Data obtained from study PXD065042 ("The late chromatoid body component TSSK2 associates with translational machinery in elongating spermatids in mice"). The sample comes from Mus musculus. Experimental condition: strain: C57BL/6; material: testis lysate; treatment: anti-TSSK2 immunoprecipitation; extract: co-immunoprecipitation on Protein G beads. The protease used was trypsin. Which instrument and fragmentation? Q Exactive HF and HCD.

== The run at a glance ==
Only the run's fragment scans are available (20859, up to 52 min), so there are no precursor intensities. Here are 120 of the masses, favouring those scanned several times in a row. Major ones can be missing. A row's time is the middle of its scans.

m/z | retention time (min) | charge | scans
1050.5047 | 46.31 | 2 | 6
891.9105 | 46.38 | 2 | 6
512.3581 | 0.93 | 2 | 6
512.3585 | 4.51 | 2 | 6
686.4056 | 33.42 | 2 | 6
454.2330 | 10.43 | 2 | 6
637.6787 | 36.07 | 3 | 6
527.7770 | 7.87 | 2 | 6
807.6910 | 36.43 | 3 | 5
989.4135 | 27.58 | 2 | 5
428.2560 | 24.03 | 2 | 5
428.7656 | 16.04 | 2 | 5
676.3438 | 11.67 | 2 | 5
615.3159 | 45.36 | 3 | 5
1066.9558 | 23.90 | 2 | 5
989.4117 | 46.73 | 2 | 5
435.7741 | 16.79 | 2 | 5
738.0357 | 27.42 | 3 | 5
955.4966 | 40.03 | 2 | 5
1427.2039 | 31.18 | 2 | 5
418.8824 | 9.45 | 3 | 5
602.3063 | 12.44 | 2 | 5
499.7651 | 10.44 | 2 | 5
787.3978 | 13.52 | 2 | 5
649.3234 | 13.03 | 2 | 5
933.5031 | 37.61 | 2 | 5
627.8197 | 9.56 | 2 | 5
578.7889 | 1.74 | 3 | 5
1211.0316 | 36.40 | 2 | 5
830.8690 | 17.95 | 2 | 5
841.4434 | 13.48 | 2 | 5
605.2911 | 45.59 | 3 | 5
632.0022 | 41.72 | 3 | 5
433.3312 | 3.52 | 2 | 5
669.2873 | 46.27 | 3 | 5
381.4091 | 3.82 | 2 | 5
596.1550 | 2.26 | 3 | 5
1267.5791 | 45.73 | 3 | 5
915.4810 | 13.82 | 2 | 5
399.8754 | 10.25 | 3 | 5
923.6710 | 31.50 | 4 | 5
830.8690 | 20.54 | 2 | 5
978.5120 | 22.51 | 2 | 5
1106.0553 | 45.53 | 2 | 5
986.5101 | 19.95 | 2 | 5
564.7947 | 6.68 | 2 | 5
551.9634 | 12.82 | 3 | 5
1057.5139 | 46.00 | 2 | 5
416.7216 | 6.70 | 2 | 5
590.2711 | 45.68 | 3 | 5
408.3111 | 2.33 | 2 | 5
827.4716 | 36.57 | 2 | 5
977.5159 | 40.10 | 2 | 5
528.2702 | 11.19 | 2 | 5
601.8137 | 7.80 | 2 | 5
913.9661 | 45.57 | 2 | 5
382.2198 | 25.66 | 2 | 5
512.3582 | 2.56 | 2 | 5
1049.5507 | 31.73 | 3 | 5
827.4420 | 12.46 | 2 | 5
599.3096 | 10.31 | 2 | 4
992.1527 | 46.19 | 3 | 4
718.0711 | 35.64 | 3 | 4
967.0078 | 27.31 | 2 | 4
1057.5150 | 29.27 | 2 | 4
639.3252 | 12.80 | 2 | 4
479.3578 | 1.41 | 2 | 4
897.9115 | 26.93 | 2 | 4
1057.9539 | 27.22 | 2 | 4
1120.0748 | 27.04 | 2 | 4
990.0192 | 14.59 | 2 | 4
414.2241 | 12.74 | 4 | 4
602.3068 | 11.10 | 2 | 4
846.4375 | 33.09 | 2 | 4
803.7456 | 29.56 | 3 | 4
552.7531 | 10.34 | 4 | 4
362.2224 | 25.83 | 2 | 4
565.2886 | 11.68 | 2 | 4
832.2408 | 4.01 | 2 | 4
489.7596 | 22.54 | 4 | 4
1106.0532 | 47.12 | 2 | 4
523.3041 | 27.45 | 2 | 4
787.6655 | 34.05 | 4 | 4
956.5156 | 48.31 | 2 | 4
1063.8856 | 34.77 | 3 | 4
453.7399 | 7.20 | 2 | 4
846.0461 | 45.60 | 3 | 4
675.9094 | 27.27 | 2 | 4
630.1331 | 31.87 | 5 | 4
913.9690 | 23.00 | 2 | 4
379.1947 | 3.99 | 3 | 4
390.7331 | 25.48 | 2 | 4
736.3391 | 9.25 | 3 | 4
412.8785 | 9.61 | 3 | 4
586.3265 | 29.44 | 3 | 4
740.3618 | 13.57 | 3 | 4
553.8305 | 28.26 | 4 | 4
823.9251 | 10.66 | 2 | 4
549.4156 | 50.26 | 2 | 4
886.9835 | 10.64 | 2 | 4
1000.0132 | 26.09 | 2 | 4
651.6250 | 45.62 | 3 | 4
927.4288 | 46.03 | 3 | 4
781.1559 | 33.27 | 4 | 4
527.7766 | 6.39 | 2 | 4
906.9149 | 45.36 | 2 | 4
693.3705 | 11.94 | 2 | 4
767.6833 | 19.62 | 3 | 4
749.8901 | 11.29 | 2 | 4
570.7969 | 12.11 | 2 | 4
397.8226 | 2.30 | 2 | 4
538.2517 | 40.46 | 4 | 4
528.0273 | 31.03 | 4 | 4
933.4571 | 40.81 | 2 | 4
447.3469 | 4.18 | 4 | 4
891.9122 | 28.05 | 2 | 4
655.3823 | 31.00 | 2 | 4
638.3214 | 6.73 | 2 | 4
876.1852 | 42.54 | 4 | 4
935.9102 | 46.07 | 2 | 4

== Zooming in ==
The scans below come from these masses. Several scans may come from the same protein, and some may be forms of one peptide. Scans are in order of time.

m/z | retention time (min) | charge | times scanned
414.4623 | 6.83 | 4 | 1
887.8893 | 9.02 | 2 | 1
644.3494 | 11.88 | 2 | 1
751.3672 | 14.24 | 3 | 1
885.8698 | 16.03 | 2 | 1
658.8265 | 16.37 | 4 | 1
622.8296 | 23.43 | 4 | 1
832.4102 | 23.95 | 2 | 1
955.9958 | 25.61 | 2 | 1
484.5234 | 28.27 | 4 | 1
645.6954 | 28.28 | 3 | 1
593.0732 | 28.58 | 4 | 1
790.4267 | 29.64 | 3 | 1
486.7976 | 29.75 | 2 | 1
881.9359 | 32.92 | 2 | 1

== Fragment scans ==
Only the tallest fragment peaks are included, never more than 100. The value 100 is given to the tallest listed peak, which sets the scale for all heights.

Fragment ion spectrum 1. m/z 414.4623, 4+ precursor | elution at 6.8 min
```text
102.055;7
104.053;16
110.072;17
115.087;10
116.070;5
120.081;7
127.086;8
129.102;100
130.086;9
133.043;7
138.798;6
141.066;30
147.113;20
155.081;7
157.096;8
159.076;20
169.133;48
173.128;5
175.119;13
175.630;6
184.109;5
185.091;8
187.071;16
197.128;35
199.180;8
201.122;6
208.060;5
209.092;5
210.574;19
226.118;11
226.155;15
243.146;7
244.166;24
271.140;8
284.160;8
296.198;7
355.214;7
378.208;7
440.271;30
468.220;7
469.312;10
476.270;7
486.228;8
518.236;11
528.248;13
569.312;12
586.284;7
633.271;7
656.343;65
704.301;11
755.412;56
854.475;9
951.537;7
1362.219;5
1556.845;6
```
Likeliest peptide: ADNKGMSPVVSEHRK [near certain, 99%]
Explained peaks: y1 147.113, y3 440.271, y4 569.312, y5 656.343, y6 755.412, y6^2 378.208, y7 854.475, y8 951.537, y8^2 476.270, b2 187.071, b5 486.228, b7 704.301, y1-H2O 129.102, y1-NH3 130.086, b5-H2O 468.220, a2 159.076, SPV internal 284.160, PVV internal 296.198, immonium E 102.055, immonium M 104.053, immonium H 110.072

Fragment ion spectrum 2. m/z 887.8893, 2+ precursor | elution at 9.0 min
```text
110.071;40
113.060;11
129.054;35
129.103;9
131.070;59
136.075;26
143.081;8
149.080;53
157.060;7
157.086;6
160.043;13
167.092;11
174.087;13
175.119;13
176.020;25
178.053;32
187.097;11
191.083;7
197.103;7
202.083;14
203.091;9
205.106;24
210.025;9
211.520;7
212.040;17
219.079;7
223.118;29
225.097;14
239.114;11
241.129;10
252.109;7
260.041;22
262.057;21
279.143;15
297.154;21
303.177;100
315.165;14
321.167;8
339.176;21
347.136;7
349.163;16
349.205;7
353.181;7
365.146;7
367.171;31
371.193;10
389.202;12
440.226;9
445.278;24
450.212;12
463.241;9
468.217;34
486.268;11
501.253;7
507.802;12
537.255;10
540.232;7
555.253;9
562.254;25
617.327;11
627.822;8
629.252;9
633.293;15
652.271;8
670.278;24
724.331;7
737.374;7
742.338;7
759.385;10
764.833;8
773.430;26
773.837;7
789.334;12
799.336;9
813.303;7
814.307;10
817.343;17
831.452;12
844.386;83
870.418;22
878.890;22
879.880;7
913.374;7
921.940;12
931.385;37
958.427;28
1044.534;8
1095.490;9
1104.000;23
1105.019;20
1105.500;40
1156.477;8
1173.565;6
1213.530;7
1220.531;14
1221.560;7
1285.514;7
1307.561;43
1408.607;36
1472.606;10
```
Likeliest peptide: AASHTSDFNPNAGSDQR [near certain, 99%]
Explained peaks: y1 175.119, y2 303.177, y5 562.254, y6 633.293, y8 844.386, y9 958.427, y10 1105.500, y11 1220.531, y12 1307.561, y13 1408.607, b2 143.081, b4 367.171, b5 468.217, b6 555.253, b7 670.278, b8 817.343, b9 931.385, b12 1213.530, b15 1472.606, y14-NH3^2 764.833, b4-H2O 349.163, b5-H2O 450.212, b7-H2O 652.271, b8-H2O 799.336, b9-H2O 913.374, a4 339.176, a5 440.226, precursor-H2O^2 878.890, SH-CO internal 197.103, SH internal 225.097, HT internal 239.114, immonium H 110.071

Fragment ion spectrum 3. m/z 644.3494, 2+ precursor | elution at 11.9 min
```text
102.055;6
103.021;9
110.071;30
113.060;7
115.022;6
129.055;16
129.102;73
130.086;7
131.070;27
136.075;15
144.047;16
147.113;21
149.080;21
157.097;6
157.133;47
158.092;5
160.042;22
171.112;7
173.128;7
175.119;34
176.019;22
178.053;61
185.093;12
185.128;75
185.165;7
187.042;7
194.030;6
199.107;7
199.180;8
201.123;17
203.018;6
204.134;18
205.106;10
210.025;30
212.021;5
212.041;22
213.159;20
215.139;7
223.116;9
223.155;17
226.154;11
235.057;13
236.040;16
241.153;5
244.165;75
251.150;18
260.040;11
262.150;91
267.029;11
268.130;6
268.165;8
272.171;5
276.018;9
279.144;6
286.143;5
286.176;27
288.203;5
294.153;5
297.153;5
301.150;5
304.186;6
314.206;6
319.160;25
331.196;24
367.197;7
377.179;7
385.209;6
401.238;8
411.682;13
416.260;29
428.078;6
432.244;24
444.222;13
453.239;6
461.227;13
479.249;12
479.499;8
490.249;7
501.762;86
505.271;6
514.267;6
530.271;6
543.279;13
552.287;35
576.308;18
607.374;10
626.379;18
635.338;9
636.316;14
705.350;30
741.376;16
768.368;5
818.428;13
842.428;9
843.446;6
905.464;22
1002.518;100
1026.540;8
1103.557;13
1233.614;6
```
Likeliest peptide: ALTPSIEAKDSR [near certain, 99%]
Explained peaks: y1 175.119, y2 262.150, y3 377.179, y4 505.271, y5 576.308, y6 705.350, y7 818.428, y8 905.464, y8^2 453.239, y9 1002.518, y9^2 501.762, y10 1103.557, y10^2 552.287, b2 185.128, b3 286.176, b10 1026.540, y1-NH3 158.092, y10-H2O^2 543.279, b3-H2O 268.165, a2 157.133, precursor-H2O^2 635.338, immonium E 102.055

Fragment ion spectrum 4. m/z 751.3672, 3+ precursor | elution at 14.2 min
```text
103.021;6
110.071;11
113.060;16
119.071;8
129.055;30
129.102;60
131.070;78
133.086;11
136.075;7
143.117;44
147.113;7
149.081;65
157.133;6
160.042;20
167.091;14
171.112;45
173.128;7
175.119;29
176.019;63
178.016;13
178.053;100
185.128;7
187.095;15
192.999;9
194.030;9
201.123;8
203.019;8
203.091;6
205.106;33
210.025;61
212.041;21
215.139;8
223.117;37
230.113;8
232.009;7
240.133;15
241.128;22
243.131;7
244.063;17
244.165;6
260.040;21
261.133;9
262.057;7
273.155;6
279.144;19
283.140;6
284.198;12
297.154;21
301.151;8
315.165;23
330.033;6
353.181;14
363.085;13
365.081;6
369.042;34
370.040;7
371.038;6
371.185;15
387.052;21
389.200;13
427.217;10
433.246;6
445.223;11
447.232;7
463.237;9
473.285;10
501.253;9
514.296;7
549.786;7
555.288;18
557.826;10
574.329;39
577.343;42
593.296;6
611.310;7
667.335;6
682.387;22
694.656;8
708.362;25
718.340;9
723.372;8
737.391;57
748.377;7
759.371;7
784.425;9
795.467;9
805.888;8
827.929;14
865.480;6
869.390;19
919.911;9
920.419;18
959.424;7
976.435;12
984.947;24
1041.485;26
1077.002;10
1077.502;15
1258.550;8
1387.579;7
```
Likeliest peptide: VALENDDRSEEEKYTAVQR [near certain, 99%]
Explained peaks: y1 175.119, y4 473.285, y5 574.329, y6 737.391, y7 865.480, y7^2 433.246, y12^2 748.377, y13^2 805.888, y15^2 920.419, y16^2 984.947, y17^2 1041.485, y17^3 694.656, y18^2 1077.002, y18^3 718.340, b2 171.112, b3 284.198, b11 1258.550, b12 1387.579, y16-NH3^2 976.435, a2 143.117, immonium Y 136.075, y18^2 isotope 1077.502

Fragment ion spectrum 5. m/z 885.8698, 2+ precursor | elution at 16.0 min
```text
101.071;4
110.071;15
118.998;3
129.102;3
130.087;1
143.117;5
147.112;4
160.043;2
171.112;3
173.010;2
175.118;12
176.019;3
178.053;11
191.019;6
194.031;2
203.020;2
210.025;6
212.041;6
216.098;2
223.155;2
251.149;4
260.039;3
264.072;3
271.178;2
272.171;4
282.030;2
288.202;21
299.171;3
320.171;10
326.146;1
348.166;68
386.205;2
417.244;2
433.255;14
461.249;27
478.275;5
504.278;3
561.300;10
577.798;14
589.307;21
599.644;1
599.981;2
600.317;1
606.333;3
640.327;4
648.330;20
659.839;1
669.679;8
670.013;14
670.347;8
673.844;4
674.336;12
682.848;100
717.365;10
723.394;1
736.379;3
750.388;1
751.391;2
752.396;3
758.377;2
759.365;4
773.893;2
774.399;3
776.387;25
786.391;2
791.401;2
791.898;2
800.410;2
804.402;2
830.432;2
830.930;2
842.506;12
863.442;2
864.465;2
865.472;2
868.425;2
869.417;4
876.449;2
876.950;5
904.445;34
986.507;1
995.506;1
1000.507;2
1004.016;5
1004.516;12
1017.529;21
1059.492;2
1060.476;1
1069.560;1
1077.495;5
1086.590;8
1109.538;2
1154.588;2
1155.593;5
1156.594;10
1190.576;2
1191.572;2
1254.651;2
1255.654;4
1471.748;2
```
Likeliest peptide: no confident match

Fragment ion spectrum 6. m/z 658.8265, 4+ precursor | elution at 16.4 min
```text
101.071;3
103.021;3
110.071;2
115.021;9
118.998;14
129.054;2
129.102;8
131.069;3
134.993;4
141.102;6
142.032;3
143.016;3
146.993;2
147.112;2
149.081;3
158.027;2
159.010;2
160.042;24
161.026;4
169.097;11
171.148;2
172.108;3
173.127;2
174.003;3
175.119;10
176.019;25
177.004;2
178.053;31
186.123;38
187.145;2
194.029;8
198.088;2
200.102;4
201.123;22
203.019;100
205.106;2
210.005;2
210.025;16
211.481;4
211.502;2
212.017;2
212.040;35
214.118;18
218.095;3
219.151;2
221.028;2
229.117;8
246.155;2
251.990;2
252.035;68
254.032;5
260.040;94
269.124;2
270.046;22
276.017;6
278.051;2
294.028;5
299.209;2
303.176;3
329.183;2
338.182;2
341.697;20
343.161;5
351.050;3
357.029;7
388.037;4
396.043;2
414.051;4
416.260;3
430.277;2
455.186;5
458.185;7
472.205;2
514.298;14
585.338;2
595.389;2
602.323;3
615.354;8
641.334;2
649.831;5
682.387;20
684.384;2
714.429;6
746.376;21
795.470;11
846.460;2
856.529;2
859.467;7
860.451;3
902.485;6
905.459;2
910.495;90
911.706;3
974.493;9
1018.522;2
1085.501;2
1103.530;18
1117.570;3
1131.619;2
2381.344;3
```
Likeliest peptide: unidentified

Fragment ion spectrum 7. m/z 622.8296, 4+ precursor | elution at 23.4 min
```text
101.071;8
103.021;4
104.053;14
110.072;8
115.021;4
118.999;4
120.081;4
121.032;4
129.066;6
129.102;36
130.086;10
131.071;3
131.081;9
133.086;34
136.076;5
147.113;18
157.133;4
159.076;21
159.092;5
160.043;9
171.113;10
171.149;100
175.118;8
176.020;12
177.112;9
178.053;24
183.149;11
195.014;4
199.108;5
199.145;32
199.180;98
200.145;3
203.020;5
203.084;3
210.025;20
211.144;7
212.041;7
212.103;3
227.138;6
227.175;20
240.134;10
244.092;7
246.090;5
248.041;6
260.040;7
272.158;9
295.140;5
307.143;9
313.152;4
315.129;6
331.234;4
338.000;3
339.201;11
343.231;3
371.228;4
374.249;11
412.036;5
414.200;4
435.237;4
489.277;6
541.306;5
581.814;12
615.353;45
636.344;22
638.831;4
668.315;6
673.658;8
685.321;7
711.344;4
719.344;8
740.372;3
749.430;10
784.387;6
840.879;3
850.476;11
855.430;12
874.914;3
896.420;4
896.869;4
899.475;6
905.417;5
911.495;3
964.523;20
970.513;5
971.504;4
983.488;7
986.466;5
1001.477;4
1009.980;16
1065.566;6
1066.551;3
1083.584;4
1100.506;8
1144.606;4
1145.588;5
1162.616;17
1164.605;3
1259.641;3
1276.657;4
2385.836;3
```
Likeliest peptide: LIGDAAKNQVAMNPTNTIFDAKR [near certain, 99%]
Explained peaks: y1 175.118, y3 374.249, y4 489.277, y5 636.344, y6 749.430, y7 850.476, y8 964.523, y9 1065.566, y10 1162.616, y10^2 581.814, y11 1276.657, y11^2 638.831, b2 227.175, b9 911.495, y10-H2O 1144.606, y10-NH3 1145.588, y11-NH3 1259.641, a2 199.180, GDA internal 244.092, NPT-H2O internal 295.140, NPT internal 313.152, GDAA internal 315.129, PTNT internal 414.200, immonium Q 101.071, immonium M 104.053, immonium F 120.081

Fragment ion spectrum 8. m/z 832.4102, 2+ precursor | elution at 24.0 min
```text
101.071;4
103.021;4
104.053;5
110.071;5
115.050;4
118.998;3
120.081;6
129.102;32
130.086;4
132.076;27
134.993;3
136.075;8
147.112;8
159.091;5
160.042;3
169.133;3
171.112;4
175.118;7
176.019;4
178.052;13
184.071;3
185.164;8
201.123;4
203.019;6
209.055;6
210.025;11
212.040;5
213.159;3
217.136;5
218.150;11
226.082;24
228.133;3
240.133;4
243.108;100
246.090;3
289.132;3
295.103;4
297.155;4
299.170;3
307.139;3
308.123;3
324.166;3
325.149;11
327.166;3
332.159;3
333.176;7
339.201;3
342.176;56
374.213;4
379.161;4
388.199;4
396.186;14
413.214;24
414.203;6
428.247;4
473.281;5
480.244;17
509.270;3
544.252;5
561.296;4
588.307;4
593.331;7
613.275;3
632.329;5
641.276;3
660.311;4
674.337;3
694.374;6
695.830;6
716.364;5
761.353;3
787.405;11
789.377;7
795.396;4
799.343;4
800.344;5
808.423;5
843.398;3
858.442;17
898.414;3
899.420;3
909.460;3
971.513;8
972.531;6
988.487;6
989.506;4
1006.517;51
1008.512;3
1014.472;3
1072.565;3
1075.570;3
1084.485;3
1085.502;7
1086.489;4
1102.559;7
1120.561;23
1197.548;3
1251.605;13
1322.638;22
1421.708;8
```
Likeliest peptide: NQVAMNPTNTIFDAK [near certain, 99%]
Explained peaks: y1 147.112, y2 218.150, y3 333.176, y4 480.244, y5 593.331, y6 694.374, y7 808.423, y8 909.460, y9 1006.517, y10 1120.561, y11 1251.605, y12 1322.638, y13 1421.708, b2 243.108, b3 342.176, b4 413.214, b5 544.252, y1-H2O 129.102, y1-NH3 130.086, y2-NH3 201.123, y10-H2O 1102.559, b2-NH3 226.082, b3-H2O 324.166, b3-NH3 325.149, b4-NH3 396.186, VA internal 171.112, QV internal 228.133, MN internal 246.090, QVA internal 299.170, immonium Q 101.071, immonium M 104.053, immonium F 120.081

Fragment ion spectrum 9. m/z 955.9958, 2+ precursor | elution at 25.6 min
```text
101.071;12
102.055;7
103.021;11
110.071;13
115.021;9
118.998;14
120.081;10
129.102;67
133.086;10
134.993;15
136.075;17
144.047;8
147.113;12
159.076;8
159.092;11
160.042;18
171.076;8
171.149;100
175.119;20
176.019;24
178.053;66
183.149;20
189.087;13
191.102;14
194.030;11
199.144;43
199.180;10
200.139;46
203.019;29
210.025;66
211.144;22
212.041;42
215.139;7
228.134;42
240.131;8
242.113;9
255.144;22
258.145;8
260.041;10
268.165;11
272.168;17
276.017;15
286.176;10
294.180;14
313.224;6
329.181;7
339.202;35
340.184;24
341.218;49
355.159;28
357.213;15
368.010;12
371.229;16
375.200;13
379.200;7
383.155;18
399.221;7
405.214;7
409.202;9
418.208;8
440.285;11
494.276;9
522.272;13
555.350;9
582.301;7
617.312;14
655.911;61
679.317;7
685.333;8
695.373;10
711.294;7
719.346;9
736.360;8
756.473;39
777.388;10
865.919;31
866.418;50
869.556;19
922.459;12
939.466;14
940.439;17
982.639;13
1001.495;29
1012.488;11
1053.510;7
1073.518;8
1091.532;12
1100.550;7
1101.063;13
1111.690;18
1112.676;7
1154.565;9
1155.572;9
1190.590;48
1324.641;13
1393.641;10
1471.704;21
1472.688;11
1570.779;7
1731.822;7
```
Likeliest peptide: NILVFGEDGSGKTTLMTK [very likely, 90%]
Explained peaks: y1 147.113, y3 379.200, y13 1324.641, y14 1471.704, y14^2 736.360, y15 1570.779, b2 228.134, b3 341.218, b4 440.285, y1-H2O 129.102, y15-NH3^2 777.388, a2 200.139, a3 313.224, immonium E 102.055, immonium F 120.081

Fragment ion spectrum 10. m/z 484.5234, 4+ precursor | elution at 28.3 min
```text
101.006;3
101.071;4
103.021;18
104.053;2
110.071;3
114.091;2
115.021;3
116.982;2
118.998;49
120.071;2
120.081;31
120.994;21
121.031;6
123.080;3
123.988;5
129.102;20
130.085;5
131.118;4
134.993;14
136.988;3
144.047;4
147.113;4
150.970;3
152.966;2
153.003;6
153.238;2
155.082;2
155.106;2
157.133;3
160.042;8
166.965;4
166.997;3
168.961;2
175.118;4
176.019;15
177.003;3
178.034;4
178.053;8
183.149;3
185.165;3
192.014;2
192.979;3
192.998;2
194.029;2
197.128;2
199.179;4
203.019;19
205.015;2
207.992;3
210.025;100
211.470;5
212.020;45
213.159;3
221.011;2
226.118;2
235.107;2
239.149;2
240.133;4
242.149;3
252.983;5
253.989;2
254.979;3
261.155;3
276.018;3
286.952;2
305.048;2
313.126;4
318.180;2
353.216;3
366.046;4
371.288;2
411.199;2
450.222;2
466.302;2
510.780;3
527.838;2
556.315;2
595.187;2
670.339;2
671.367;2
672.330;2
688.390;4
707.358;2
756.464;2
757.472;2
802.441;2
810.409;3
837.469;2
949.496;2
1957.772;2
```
Likeliest peptide: IQKLLQDFFNGKELNK [very likely, 90%]
Explained peaks: y1 147.113, y2 261.155, y6 688.390, y7 802.441, y11^2 670.339, b2 242.149, y1-H2O 129.102, y1-NH3 130.085, y6-NH3 671.367, b3-NH3 353.216, b4-NH3 466.302, immonium Q 101.071, immonium F 120.081

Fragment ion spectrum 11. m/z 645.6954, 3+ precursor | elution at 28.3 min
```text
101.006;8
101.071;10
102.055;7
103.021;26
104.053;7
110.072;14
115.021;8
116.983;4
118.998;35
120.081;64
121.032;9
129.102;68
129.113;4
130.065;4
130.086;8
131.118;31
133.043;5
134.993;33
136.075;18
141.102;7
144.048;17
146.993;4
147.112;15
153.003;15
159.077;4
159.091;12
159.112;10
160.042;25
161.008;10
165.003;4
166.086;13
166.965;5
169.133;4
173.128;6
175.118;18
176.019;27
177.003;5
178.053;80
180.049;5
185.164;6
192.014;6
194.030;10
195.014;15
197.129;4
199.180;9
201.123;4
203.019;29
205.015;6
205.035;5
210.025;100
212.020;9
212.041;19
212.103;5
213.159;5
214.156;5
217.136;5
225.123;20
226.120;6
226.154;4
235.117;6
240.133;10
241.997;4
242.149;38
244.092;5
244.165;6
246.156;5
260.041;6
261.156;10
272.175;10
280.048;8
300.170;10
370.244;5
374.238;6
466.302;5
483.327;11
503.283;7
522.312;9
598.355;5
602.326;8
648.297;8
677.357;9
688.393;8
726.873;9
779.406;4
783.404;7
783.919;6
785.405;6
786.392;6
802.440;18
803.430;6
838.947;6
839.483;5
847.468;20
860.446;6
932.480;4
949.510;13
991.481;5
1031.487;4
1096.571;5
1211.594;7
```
Same neutral mass as scan 10, at another charge and at about the same time. The peaks in common include that scan's b2, y1, y2, y6 and y7.
Likeliest peptide: IQKLLQDFFNGKELNK [near certain, 99%]
Explained peaks: y1 147.112, y2 261.156, y3 374.238, y4 503.283, y6 688.393, y7 802.440, y8 949.510, y9 1096.571, y10 1211.594, y12^2 726.873, y14^2 847.468, b2 242.149, b3 370.244, b4 483.327, b7 839.483, y1-H2O 129.102, y1-NH3 130.086, y7-NH3 785.405, y8-NH3 932.480, y14-NH3^2 838.947, b2-NH3 225.123, b4-NH3 466.302, a2 214.156, immonium Q 101.071, immonium E 102.055, immonium F 120.081

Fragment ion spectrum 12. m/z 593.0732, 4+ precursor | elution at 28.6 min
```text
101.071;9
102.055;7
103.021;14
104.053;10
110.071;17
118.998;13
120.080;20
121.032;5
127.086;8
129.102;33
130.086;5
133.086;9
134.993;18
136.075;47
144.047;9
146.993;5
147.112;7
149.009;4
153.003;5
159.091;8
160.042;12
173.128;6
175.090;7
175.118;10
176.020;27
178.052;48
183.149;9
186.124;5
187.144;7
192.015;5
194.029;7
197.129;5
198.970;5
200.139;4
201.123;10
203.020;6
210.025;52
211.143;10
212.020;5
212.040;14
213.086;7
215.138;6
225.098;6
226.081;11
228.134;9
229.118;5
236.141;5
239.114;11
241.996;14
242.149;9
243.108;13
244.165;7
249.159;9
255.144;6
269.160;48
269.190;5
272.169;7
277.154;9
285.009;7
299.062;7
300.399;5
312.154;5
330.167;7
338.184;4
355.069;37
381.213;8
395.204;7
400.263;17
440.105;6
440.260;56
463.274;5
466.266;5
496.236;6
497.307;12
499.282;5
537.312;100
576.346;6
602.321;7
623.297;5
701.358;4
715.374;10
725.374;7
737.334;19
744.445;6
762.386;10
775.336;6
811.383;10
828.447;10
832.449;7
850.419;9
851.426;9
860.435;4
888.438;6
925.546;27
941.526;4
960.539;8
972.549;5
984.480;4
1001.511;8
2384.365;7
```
Likeliest peptide: AMTKDNNLLGKFDLTGIPPAPR [very likely, 90%]
Explained peaks: y1 175.118, y2 272.169, y4 440.260, y5 537.312, y5^2 269.160, b7 775.336, b9 1001.511, b16^2 860.435, y2-NH3 255.144, b9-NH3 984.480, b16-H2O^2 851.426, a2 175.090, DLT-H2O internal 312.154, DLT internal 330.167, immonium M 104.053, immonium F 120.080

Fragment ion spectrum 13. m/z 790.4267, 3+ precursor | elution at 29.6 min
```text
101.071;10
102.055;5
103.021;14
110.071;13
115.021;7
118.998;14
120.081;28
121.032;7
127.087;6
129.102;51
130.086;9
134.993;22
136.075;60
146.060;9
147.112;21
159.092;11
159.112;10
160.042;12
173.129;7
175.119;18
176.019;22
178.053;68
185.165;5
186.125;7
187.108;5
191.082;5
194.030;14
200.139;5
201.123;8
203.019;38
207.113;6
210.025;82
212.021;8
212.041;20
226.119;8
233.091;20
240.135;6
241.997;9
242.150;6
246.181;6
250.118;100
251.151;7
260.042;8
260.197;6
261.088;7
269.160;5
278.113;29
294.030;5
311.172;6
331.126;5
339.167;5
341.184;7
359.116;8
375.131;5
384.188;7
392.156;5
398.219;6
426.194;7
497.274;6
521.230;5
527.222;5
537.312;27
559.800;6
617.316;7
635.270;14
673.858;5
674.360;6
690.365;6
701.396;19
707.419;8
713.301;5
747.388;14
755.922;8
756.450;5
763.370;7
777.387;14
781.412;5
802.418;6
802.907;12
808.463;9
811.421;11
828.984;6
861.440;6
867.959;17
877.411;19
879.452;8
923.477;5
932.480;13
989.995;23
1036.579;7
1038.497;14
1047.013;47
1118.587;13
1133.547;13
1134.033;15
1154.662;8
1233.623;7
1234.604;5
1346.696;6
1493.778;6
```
The same neutral mass as scan 12, at another charge. Shared peaks include scan 12's y1, y5 and y5^2.
Likeliest peptide: AMTKDNNLLGKFDLTGIPPAPR [toss-up, 60%]
Explained peaks: y1 175.119, y5 537.312, y5^2 269.160, y7 707.419, y8 808.463, y10 1036.579, b14^2 781.412, immonium F 120.081
Another precursor seems to contribute: NYNDELQFLDKINKNC[+57.0215]WR, 3+, precursor 790.72. Ions: b2 278.113, b3 392.156, y3 521.230, y4 635.270, y5 763.370, y6 877.411, y8 1118.587, y10 1346.696

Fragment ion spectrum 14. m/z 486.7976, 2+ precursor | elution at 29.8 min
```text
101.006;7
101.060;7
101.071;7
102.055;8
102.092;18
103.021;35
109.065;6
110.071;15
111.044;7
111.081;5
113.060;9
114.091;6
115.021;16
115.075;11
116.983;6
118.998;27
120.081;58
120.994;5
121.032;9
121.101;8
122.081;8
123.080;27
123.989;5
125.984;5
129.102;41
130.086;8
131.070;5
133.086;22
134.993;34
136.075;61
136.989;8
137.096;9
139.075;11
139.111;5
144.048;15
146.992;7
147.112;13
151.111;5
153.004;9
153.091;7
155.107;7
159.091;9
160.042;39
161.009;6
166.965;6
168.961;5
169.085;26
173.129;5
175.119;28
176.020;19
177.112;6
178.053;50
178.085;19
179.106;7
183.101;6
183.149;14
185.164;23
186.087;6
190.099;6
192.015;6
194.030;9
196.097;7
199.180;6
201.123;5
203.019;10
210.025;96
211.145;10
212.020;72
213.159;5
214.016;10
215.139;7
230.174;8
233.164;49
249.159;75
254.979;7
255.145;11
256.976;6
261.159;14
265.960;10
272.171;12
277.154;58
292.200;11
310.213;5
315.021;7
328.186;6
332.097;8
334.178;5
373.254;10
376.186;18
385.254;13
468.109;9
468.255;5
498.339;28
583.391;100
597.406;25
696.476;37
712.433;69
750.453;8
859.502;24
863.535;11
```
Likeliest peptide: IFDVLLPR [near certain, 99%]
Explained peaks: y1 175.119, y2 272.171, y3 385.254, y4 498.339, y5 597.406, y6 712.433, y7 859.502, b2 261.159, b3 376.186, y2-NH3 255.145, a2 233.164, immonium F 120.081

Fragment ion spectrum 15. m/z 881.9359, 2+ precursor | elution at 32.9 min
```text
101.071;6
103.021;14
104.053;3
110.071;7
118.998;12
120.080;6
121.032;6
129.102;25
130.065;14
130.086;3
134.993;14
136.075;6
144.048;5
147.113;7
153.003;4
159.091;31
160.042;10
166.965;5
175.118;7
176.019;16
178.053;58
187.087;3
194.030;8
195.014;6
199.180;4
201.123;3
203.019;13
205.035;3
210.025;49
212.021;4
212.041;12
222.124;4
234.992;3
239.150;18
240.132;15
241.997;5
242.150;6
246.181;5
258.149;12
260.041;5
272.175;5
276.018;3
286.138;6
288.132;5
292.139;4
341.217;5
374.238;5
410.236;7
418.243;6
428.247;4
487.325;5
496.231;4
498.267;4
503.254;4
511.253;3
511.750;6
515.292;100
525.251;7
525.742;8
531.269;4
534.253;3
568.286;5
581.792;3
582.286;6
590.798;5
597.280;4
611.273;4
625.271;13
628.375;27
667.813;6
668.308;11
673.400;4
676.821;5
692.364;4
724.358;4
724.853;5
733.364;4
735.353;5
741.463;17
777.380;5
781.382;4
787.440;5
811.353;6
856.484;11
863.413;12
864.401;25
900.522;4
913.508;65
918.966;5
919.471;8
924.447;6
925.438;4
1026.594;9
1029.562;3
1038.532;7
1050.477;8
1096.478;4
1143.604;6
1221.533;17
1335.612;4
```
Likeliest peptide: WTNSMNELNWLQVK [near certain, 99%]
Explained peaks: y1 147.113, y2 246.181, y3 374.238, y4 487.325, y5 673.400, y6 787.440, y7 900.522, y8 1029.562, y8^2 515.292, y9 1143.604, b2 288.132, y1-H2O 129.102, y1-NH3 130.086, immonium Q 101.071, immonium M 104.053, immonium W 159.091

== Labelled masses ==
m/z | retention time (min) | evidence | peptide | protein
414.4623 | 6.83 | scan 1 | ADNKGMSPVVSEHRK | Atxn2
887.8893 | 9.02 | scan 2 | AASHTSDFNPNAGSDQR | Atxn2
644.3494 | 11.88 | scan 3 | ALTPSIEAKDSR | Atxn2
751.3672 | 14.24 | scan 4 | VALENDDRSEEEKYTAVQR | Atxn2
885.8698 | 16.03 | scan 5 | no label | -
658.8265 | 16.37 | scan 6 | no label | -
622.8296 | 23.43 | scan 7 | LIGDAAKNQVAMNPTNTIFDAKR | Hspa2
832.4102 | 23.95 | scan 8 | NQVAMNPTNTIFDAK | Hspa2
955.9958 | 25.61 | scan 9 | NILVFGEDGSGKTTLMTK | Dync1li2
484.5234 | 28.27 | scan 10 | IQKLLQDFFNGKELNK | Hspa2 (or a close relative)
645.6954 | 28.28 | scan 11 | IQKLLQDFFNGKELNK | Hspa2 (or a close relative)
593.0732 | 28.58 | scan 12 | AMTKDNNLLGKFDLTGIPPAPR | Hspa2
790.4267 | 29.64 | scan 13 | AMTKDNNLLGKFDLTGIPPAPR (uncertain) | Hspa2, if the peptide is right
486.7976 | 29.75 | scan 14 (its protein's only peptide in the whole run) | IFDVLLPR | Spata3 (rests on one peptide)
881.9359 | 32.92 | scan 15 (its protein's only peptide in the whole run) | WTNSMNELNWLQVK | Usp40 (rests on one peptide)

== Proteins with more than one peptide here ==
- Scans 1, 2, 3 and 4: 4 peptides of Ataxin-2 (Atxn2, O70305). These scans cover residues 427-445, 497-513, 708-719 and 747-761 of its 1285 residues.
- Scans 7, 8, 10, 11 and 12: 4 peptides of Heat shock-related 70 kDa protein 2 (Hspa2, P17156). These scans cover residues 51-73, 349-364 and 451-472 of its 633 residues. 1 of the peptides could also come from a close relative. Scan 13 may belong here too.